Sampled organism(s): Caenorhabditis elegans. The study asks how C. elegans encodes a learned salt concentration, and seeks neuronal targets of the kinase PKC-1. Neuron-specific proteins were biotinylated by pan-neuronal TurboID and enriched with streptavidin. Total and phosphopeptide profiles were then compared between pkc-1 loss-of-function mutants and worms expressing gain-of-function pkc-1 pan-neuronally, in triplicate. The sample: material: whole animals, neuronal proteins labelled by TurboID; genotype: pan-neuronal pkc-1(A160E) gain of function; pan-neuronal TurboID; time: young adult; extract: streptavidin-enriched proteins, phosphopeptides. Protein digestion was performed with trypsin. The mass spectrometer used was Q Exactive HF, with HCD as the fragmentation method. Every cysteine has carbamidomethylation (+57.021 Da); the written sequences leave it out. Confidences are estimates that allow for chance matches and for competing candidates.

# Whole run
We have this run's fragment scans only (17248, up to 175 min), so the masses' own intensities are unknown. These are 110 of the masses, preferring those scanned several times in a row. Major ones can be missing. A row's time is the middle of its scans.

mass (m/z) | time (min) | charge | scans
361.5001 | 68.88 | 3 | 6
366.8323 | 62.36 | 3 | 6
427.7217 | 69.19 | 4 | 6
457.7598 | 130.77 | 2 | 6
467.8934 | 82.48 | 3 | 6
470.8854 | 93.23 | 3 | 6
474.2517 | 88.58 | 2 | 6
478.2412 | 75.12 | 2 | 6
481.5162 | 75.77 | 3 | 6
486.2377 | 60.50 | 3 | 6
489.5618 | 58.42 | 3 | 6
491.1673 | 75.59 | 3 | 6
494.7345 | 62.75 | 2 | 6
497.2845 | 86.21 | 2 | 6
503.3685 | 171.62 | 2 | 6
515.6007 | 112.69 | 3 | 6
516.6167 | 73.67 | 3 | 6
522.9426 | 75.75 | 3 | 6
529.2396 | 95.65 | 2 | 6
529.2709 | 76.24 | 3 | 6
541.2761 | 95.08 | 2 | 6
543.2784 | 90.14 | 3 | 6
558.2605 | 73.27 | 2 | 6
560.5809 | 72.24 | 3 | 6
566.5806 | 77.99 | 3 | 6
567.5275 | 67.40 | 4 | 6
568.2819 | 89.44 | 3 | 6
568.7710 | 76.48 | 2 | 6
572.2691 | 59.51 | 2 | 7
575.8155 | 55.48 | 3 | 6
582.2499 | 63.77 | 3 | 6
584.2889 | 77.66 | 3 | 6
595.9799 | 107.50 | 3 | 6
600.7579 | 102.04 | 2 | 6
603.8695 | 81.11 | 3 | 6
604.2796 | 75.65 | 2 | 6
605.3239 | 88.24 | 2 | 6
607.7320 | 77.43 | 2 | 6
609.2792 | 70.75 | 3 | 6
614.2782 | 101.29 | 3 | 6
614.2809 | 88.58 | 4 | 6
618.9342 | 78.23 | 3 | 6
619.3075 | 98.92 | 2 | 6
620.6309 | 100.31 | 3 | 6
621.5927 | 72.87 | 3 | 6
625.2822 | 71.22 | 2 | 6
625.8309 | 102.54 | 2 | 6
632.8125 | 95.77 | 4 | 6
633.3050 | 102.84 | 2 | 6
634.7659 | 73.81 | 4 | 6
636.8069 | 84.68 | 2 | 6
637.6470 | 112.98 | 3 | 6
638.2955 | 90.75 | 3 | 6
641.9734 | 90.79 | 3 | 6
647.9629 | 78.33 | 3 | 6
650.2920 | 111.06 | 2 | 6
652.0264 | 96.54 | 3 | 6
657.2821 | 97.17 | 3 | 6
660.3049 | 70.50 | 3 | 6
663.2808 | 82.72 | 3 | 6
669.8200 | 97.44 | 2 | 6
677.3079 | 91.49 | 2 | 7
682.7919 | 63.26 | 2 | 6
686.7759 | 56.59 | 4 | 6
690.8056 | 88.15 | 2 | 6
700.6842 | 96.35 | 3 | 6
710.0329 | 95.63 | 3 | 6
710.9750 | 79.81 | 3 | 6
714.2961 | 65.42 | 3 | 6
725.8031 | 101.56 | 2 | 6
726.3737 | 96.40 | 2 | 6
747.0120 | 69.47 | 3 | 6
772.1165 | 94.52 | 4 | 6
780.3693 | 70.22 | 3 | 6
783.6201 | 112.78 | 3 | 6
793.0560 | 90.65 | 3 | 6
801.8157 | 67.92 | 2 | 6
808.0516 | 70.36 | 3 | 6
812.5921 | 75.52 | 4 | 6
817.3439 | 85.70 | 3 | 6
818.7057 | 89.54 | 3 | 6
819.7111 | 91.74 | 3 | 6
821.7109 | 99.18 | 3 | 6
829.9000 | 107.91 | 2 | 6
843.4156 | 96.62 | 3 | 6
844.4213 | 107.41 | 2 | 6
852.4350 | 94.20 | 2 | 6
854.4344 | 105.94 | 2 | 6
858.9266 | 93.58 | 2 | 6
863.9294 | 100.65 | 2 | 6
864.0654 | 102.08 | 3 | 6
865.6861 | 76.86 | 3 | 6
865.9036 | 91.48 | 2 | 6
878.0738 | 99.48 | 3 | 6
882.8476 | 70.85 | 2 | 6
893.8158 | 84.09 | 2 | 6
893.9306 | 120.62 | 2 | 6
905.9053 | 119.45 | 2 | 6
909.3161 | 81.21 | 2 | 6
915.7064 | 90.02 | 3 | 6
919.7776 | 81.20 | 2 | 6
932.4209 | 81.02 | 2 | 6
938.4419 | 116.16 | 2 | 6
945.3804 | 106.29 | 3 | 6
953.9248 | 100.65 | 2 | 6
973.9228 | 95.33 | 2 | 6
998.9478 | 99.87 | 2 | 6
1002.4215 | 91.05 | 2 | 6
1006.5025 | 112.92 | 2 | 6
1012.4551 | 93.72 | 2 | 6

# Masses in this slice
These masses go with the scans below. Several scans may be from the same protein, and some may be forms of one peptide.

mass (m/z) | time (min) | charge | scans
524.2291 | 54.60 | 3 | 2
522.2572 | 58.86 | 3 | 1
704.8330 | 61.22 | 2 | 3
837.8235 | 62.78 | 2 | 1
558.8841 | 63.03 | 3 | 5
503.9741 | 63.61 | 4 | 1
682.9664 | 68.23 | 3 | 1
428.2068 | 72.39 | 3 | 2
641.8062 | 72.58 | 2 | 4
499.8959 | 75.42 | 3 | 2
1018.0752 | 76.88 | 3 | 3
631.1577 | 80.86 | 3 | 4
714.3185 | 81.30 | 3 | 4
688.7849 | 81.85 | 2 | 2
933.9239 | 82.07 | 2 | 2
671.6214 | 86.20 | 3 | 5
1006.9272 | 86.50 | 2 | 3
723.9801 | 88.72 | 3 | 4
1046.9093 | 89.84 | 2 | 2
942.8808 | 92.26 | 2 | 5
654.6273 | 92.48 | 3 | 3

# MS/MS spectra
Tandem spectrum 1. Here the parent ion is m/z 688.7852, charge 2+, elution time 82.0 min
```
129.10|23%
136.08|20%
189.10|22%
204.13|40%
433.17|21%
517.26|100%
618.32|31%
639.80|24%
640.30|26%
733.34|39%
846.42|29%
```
Marked peaks: {"204.13": "y2", "517.26": "y5", "618.32": "y6", "733.34": "y7", "846.42": "y8", "129.10": "y1-H2O", "433.17": "b4-H3PO4", "639.80": "parent-H3PO4^2", "640.30": "parent-H3PO4^2 13C"}
Top candidate: SFS[Phospho]ELDTPSEGK - 55%; or S[Phospho]FSELDTPSEGK - 35%

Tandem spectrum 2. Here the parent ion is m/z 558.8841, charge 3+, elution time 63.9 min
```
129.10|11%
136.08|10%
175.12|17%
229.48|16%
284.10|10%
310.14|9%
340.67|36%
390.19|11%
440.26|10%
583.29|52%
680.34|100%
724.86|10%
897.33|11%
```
Marked peaks: {"175.12": "y1", "583.29": "y5", "680.34": "y6", "340.67": "y6^2", "897.33": "b8-H3PO4", "136.08": "Imm-Y"}
Top candidate: YHGHS[Phospho]MSDPGTSYR - 35%; or YHGHSMS[Phospho]DPGTSYR - 25%

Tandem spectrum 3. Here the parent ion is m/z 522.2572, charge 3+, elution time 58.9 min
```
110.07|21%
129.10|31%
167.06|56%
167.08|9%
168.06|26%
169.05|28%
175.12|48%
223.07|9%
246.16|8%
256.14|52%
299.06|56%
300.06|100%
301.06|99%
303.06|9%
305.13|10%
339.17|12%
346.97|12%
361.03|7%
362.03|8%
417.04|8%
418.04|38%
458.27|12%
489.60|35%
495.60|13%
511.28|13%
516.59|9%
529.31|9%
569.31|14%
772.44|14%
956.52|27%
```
Marked peaks: {"175.12": "y1", "458.27": "y4", "529.31": "y5", "772.44": "y8", "956.52": "y10", "305.13": "b4^2", "511.28": "b4-H3PO4", "256.14": "b4-H3PO4^2", "489.60": "parent-H3PO4^3"}
Top candidate: RERS[Phospho]PSGSVAPSVR - 90%

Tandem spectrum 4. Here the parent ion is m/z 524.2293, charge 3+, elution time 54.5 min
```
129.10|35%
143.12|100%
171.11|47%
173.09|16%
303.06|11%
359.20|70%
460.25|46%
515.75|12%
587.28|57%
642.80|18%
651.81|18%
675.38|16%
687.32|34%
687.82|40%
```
Marked peaks: {"359.20": "y3", "460.25": "y4", "675.38": "y6", "171.11": "b2", "515.75": "y9-NH3^2", "587.28": "y11-H3PO4^2", "651.81": "y12-H3PO4^2", "687.32": "y13-H3PO4^2", "143.12": "a2", "687.82": "y13-H3PO4^2 13C"}
Top candidate: VAEGS[Phospho]QDESKTPSR - 85%

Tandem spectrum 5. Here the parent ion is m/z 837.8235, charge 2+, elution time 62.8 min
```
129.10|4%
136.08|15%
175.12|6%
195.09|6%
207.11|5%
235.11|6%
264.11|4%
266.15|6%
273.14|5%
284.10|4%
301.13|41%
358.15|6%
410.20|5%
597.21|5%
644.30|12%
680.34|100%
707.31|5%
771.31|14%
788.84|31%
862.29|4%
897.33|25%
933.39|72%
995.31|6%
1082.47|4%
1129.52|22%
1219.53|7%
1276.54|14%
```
Marked peaks: {"175.12": "y1", "680.34": "y6", "301.13": "b2", "358.15": "b3", "995.31": "b8", "1082.47": "y10-H3PO4", "1219.53": "y11-H3PO4", "1276.54": "y12-H3PO4", "707.31": "y13-H3PO4^2", "897.33": "b8-H3PO4", "273.14": "a2", "788.84": "parent-H3PO4^2", "195.09": "int(HG)", "136.08": "Imm-Y"}
Top candidate: YHGHS[Phospho]MSDPGTSYR - 60%; or YHGHSMS[Phospho]DPGTSYR - 30%

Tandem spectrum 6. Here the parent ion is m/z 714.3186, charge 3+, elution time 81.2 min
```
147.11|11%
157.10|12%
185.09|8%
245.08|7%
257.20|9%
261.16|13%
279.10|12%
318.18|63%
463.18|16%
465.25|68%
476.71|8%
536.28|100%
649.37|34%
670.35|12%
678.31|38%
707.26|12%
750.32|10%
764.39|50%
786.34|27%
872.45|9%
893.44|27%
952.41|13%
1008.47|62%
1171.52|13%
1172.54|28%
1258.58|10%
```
Marked peaks: {"147.11": "y1", "261.16": "y2", "318.18": "y3", "465.25": "y4", "536.28": "y5", "649.37": "y6", "764.39": "y7", "893.44": "y8", "1008.47": "y9", "1171.52": "y10", "1258.58": "y11", "678.31": "y12^2", "257.20": "b2", "786.34": "b7", "872.45": "b9-H3PO4", "952.41": "b9-H2O", "476.71": "b9-H2O^2", "157.10": "int(SP-CO)", "185.09": "int(SP)", "245.08": "int(DE)", "279.10": "int(YD)", "463.18": "int(PSYD)"}
Top candidate: KKSS[Phospho]TSSPSYDEDIAFGNK - 30%; or KKS[Phospho]STSSPSYDEDIAFGNK - 30%; or KKSSTSS[Phospho]PSYDEDIAFGNK - 20%; or KKSST[Phospho]SSPSYDEDIAFGNK - 15%

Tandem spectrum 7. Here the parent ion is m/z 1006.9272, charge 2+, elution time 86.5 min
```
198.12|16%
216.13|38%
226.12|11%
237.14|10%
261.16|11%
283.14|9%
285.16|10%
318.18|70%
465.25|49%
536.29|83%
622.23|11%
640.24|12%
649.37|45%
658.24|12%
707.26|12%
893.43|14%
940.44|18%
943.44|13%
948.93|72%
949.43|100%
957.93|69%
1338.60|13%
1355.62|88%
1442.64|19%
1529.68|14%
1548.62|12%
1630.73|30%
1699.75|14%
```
Marked peaks: {"261.16": "y2", "318.18": "y3", "465.25": "y4", "536.29": "y5", "649.37": "y6", "893.43": "y8", "1355.62": "y12", "1442.64": "y13", "1529.68": "y14", "1630.73": "y15", "216.13": "b2", "658.24": "b6", "1548.62": "b14", "1338.60": "y12-NH3", "1699.75": "y16-H3PO4", "198.12": "b2-H2O", "285.16": "b3-H3PO4", "640.24": "b6-H2O", "957.93": "parent-H3PO4^2", "707.26": "int(PSYDED)"}
Top candidate: KSS[Phospho]TSSPSYDEDIAFGNK - 55%; or KS[Phospho]STSSPSYDEDIAFGNK - 30%; or KSST[Phospho]SSPSYDEDIAFGNK - 5%

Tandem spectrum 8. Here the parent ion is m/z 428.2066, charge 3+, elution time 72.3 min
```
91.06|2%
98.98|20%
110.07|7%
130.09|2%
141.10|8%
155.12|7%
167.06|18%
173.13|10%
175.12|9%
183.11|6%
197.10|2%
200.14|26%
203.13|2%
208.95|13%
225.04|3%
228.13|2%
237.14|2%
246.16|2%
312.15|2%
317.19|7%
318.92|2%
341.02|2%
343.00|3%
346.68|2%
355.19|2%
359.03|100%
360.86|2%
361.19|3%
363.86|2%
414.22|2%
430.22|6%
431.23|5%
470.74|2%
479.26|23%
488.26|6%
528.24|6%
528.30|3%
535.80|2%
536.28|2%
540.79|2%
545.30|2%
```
Marked peaks: {"175.12": "y1", "246.16": "y2", "317.19": "y3", "431.23": "y4", "228.13": "b2", "414.22": "y4-NH3", "479.26": "y9-H3PO4^2", "535.80": "y10-H3PO4^2", "200.14": "a2"}
Top candidate: NIGRFS[Phospho]PNAAR - 99%

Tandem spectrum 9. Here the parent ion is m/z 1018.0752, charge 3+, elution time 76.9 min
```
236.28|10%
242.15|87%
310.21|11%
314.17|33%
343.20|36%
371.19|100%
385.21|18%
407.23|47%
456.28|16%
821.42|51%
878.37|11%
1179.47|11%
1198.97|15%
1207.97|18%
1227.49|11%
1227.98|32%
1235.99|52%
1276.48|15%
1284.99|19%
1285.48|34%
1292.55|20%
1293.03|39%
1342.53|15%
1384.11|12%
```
Marked peaks: {"407.23": "y3", "821.42": "y6", "1284.99": "y24^2", "242.15": "b3", "371.19": "b4", "1235.99": "y24-H3PO4^2", "343.20": "a4", "314.17": "int(AEL)", "1285.48": "y24^2 13C"}
Top candidate: AVAELGGGNSNDDDSMSGSNS[Phospho]ADEREPYK - 15%; or AVAELGGGNSNDDDSMSGS[Phospho]NSADEREPYK - 15%; or AVAELGGGNSNDDDSMS[Phospho]GSNSADEREPYK - 10%; or AVAELGGGNSNDDDS[Phospho]MSGSNSADEREPYK - 10%

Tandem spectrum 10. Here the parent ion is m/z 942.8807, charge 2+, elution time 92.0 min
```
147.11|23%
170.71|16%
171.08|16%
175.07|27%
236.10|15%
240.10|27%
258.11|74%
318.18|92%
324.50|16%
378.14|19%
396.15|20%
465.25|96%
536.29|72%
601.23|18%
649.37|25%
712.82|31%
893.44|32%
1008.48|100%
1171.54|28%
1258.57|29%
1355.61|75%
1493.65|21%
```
Marked peaks: {"147.11": "y1", "318.18": "y3", "465.25": "y4", "536.29": "y5", "649.37": "y6", "893.44": "y8", "1008.48": "y9", "1171.54": "y10", "1258.57": "y11", "1355.61": "y12", "175.07": "b2", "712.82": "y13-H3PO4^2", "258.11": "b3-H2O"}
Top candidate: SSTSS[Phospho]PSYDEDIAFGNK - 85%; or SST[Phospho]SSPSYDEDIAFGNK - 5%

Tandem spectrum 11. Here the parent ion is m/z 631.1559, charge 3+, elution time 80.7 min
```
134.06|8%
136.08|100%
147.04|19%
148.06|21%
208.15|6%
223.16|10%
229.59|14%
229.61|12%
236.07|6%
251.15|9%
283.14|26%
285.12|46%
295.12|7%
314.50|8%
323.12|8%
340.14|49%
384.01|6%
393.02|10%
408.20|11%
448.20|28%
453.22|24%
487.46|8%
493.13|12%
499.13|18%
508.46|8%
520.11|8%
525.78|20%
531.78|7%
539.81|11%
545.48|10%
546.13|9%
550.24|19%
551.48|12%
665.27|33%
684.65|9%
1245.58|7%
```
Marked peaks: no ion series assigned
Top candidate: unknown

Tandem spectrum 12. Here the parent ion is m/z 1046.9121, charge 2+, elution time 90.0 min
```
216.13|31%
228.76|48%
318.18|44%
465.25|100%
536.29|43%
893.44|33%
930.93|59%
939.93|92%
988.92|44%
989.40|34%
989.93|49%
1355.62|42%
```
Marked peaks: {"318.18": "y3", "465.25": "y4", "536.29": "y5", "893.44": "y8", "1355.62": "y12", "216.13": "b2"}
Top candidate: KSS[Phospho]TSS[Phospho]PSYDEDIAFGNK - 25%; or KSSTS[Phospho]S[Phospho]PSYDEDIAFGNK - 20%; or KSST[Phospho]SS[Phospho]PSYDEDIAFGNK - 15%; or KS[Phospho]STSS[Phospho]PSYDEDIAFGNK - 10%

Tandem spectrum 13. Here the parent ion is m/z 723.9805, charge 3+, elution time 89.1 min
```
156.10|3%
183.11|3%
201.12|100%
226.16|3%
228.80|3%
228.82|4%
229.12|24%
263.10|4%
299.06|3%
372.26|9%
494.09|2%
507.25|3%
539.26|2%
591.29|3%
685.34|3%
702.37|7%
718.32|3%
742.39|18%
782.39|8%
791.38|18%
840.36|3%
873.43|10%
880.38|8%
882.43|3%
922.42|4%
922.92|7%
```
Marked peaks: {"372.26": "y3", "539.26": "y4", "880.38": "y7", "229.12": "b2", "840.36": "b7", "791.38": "y13-H3PO4^2", "201.12": "a2", "226.16": "int(PK)", "263.10": "int(FD)"}
Top candidate: DIFDPDHLRT[Phospho]PEDS[Phospho]PKK - 90%

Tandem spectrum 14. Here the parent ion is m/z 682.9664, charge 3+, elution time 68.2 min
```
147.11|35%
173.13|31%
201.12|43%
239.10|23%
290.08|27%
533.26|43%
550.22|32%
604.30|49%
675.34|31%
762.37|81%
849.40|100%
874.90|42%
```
Marked peaks: {"147.11": "y1", "533.26": "y5", "604.30": "y6", "675.34": "y7", "762.37": "y8", "849.40": "y9", "201.12": "b2", "550.22": "b9^2", "874.90": "y17-H3PO4^2", "173.13": "a2"}
Top candidate: VTSTS[Phospho]REEEVSSAAGEEAK - 40%; or VTS[Phospho]TSREEEVSSAAGEEAK - 25%; or VTST[Phospho]SREEEVSSAAGEEAK - 20%

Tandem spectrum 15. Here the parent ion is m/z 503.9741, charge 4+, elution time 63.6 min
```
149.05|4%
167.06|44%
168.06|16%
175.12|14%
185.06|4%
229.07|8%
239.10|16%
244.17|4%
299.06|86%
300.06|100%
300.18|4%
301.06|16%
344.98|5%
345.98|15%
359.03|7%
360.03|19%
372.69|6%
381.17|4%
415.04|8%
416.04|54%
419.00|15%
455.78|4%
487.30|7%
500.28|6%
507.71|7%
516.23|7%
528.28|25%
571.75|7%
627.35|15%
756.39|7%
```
Marked peaks: {"175.12": "y1", "487.30": "y4", "507.71": "y9^2", "528.28": "b4", "627.35": "b5", "756.39": "b6", "372.69": "y7-H3PO4^2", "516.23": "y10-H3PO4^2"}
Top candidate: LREEVEQN[Deamidated]GDGMS[Phospho]PSKR - 70%; or LREEVEQNGDGMS[Phospho]PSKR isolated at M+1 - 15%

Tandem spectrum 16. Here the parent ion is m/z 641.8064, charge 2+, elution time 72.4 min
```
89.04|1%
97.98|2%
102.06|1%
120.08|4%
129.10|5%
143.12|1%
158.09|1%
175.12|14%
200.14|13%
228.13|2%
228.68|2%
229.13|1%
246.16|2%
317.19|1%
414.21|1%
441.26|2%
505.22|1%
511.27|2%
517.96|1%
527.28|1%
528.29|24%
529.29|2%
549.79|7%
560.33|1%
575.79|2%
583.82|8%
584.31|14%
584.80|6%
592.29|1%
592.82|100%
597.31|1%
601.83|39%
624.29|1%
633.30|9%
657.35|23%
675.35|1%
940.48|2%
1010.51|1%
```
Same neutral mass as scan 8, in a different charge state and at about the same time. Recurring here: that scan's b2, y1, y2 and y3.
Marked peaks: {"175.12": "y1", "246.16": "y2", "317.19": "y3", "528.29": "y5", "228.13": "b2", "441.26": "b4", "158.09": "y1-NH3", "229.13": "y2-NH3", "414.21": "y4-NH3", "511.27": "y5-NH3", "597.31": "y6-H3PO4", "657.35": "b6-H3PO4", "1010.51": "b10-H3PO4", "200.14": "a2", "592.82": "parent-H3PO4^2", "633.30": "parent-NH3^2", "120.08": "Imm-F"}
Top candidate: NIGRFS[Phospho]PNAAR - 99%

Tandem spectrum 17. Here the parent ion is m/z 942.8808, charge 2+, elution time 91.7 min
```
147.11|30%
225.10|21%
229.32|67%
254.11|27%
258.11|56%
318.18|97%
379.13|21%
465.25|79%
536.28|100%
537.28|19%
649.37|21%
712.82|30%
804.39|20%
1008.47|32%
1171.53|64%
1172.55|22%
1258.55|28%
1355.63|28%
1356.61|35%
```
The same precursor as scan 10 and at about the same time. Shared peaks include scan 10's y3, y4, y5, y6, y9, y10, y11 and y12.
Marked peaks: {"147.11": "y1", "318.18": "y3", "465.25": "y4", "536.28": "y5", "649.37": "y6", "1008.47": "y9", "1171.53": "y10", "1258.55": "y11", "1355.63": "y12", "712.82": "y13-H3PO4^2", "258.11": "b3-H2O"}
Top candidate: SSTSS[Phospho]PSYDEDIAFGNK - 80%; or SS[Phospho]TSSPSYDEDIAFGNK - 5%

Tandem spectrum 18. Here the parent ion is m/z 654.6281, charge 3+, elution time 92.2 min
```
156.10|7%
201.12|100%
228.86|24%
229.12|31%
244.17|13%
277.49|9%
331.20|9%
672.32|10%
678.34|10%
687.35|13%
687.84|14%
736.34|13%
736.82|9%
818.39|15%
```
Compared with scan 13, the neutral mass is about 208.06 Da lighter. Recurring here: scan 13's b2. Shifted by that mass: that scan's y4 to 331.20 (y3 here), y7 to 672.32 (y6 here).
Marked peaks: {"244.17": "y2", "331.20": "y3", "672.32": "y6", "736.34": "y12^2", "229.12": "b2", "687.35": "y12-H3PO4^2", "818.39": "y14-H3PO4^2", "201.12": "a2", "687.84": "y12-H3PO4^2 13C"}
Top candidate: DIFDPDHLRT[Phospho]PEDSPK - 80%; or DIFDPDHLRTPEDS[Phospho]PK - 10%

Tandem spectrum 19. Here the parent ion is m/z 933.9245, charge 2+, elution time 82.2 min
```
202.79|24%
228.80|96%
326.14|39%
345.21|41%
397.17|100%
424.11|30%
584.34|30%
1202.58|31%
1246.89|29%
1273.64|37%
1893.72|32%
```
Marked peaks: {"345.21": "y3", "584.34": "y6", "1202.58": "y12", "1273.64": "y13", "424.11": "b3", "326.14": "b3-H3PO4", "397.17": "b4-H3PO4"}
Top candidate: [Acetyl]-S[Phospho]DVAVAADTTETPAAPTK - 90%

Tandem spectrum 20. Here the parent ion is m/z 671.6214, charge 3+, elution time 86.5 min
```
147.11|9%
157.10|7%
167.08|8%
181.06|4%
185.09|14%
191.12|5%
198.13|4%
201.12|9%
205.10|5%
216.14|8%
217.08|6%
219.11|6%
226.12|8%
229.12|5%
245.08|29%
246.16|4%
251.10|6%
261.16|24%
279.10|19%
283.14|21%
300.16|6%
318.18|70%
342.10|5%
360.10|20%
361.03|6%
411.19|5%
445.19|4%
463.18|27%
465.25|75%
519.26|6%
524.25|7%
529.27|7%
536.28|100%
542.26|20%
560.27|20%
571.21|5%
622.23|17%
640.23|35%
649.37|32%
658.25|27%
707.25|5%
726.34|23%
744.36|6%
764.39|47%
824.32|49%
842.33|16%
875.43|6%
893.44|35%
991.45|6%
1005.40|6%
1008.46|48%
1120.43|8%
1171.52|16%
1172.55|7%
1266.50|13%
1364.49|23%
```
Marked peaks: {"147.11": "y1", "261.16": "y2", "318.18": "y3", "465.25": "y4", "536.28": "y5", "649.37": "y6", "764.39": "y7", "893.44": "y8", "1008.46": "y9", "216.14": "b2", "571.21": "b5", "658.25": "b6", "842.33": "b8", "1005.40": "b9", "1120.43": "b10", "1364.49": "b12", "519.26": "y5-NH3", "875.43": "y8-H2O", "198.13": "b2-H2O", "560.27": "b6-H3PO4", "640.23": "b6-H2O", "744.36": "b8-H3PO4", "824.32": "b8-H2O", "157.10": "int(SP-CO)", "167.08": "int(SP-H2O)", "185.09": "int(SP)", "191.12": "int(AF-CO)", "201.12": "int(DI-CO)", "205.10": "int(FG)", "217.08": "int(DE-CO)", "219.11": "int(AF)", "229.12": "int(DI)", "245.08": "int(DE)", "251.10": "int(SY)", "279.10": "int(YD)", "300.16": "int(DIA)", "342.10": "int(DED-H2O)", "360.10": "int(DED)", "463.18": "int(PSYD)", "707.25": "int(PSYDED)"}
Top candidate: KSS[Phospho]TSSPSYDEDIAFGNK - 45%; or KSST[Phospho]SSPSYDEDIAFGNK - 20%; or KS[Phospho]STSSPSYDEDIAFGNK - 20%; or KSSTSS[Phospho]PSYDEDIAFGNK - 10%

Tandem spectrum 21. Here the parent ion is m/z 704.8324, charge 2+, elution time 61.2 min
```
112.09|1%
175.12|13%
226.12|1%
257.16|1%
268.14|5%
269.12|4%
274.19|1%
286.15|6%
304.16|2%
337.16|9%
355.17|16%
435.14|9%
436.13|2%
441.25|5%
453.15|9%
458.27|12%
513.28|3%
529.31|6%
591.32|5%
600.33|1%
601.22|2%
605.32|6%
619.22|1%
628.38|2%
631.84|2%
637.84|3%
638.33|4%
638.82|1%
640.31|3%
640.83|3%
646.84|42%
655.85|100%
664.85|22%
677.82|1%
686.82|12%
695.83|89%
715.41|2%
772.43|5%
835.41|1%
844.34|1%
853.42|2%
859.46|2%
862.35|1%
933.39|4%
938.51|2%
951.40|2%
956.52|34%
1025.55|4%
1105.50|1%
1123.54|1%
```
Relative to scan 3, this peptide measures about 156.10 Da lighter. Shared peaks include scan 3's y1, y4, y5, y8 and y10.
Marked peaks: {"175.12": "y1", "274.19": "y2", "458.27": "y4", "529.31": "y5", "628.38": "y6", "715.41": "y7", "772.43": "y8", "859.46": "y9", "956.52": "y10", "640.31": "y12^2", "286.15": "b2", "453.15": "b3", "951.40": "b9", "257.16": "y2-NH3", "441.25": "y4-NH3", "938.51": "y10-H2O", "1025.55": "y11-H3PO4", "1105.50": "y11-H2O", "513.28": "y11-H3PO4^2", "591.32": "y12-H3PO4^2", "268.14": "b2-H2O", "269.12": "b2-NH3", "355.17": "b3-H3PO4", "435.14": "b3-H2O", "436.13": "b3-NH3", "619.22": "b5-H2O", "862.35": "b8-H2O", "853.42": "b9-H3PO4", "933.39": "b9-H2O", "655.85": "parent-H3PO4^2", "695.83": "parent-H2O^2", "112.09": "Imm-R-NH3"}
Top candidate: ERS[Phospho]PSGSVAPSVR - 99%

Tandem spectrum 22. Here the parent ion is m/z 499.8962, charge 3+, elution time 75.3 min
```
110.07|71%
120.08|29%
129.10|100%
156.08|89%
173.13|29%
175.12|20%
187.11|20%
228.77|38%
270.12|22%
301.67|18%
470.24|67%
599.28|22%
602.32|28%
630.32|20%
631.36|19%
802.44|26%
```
Marked peaks: {"156.08": "y1", "270.12": "y2", "470.24": "y4", "599.28": "y5", "631.36": "b5", "110.07": "Imm-H", "120.08": "Imm-F"}
Top candidate: KIQFNS[Phospho]TESLNH - 75%; or KIQFNST[Phospho]ESLNH - 15%

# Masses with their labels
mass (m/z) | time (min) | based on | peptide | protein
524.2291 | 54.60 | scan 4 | VAEGS[Phospho]QDESKTPSR | usp-4
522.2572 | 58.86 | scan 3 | RERS[Phospho]PSGSVAPSVR | ccar-1
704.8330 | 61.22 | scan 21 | ERS[Phospho]PSGSVAPSVR | ccar-1
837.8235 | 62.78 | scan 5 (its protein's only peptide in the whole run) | YHGHS[Phospho]MSDPGTSYR (site uncertain) | pdha-1 (rests on one peptide)
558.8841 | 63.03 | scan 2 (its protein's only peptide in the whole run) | YHGHS[Phospho]MSDPGTSYR (only a guess) | pdha-1, if the peptide is right (rests on one peptide)
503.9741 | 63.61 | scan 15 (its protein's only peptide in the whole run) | LREEVEQN[Deamidated]GDGMS[Phospho]PSKR (uncertain) | WD_REPEATS_REGION domain-containing protein (Q9XUU8) (rests on one peptide)
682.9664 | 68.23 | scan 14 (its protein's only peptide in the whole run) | VTSTS[Phospho]REEEVSSAAGEEAK (site uncertain) | cccp-1 (rests on one peptide)
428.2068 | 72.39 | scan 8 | NIGRFS[Phospho]PNAAR | lmd-3
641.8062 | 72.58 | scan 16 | NIGRFS[Phospho]PNAAR | lmd-3
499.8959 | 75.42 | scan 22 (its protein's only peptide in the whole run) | KIQFNS[Phospho]TESLNH (site uncertain) | inx-1 (rests on one peptide)
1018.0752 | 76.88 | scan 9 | AVAELGGGNSNDDDSMSGSNS[Phospho]ADEREPYK (only a guess) | usp-4, if the peptide is right
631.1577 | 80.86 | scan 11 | unassigned | -
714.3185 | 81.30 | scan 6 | KKSS[Phospho]TSSPSYDEDIAFGNK (site uncertain) | lmd-3
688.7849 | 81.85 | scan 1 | SFS[Phospho]ELDTPSEGK (site uncertain) | lmd-3
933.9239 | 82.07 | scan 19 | [Acetyl]-S[Phospho]DVAVAADTTETPAAPTK | hil-4
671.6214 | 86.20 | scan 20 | KSS[Phospho]TSSPSYDEDIAFGNK (site uncertain) | lmd-3
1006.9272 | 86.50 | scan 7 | KSS[Phospho]TSSPSYDEDIAFGNK (site uncertain) | lmd-3
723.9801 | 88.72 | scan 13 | DIFDPDHLRT[Phospho]PEDS[Phospho]PKK | lmd-3
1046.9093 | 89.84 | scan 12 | KSS[Phospho]TSS[Phospho]PSYDEDIAFGNK (only a guess) | lmd-3, if the peptide is right
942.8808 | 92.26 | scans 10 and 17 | SSTSS[Phospho]PSYDEDIAFGNK (site uncertain) | lmd-3
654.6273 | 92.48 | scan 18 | DIFDPDHLRT[Phospho]PEDSPK (site uncertain) | lmd-3

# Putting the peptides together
- Scans 1, 6, 7, 8, 10, 13, 16, 17, 18 and 20: 7 peptides of Oxidation resistance protein 1 (lmd-3, H2L003). These scans cover residues 217-233, 323-345 and 536-554 of its 840 residues. Scan 12 may belong here too.
- Scans 3 and 21: 2 peptides of SAP domain-containing ribonucleoprotein (ccar-1, A0A0S4XR43). These scans cover residues 290-303 of its 1215 residues.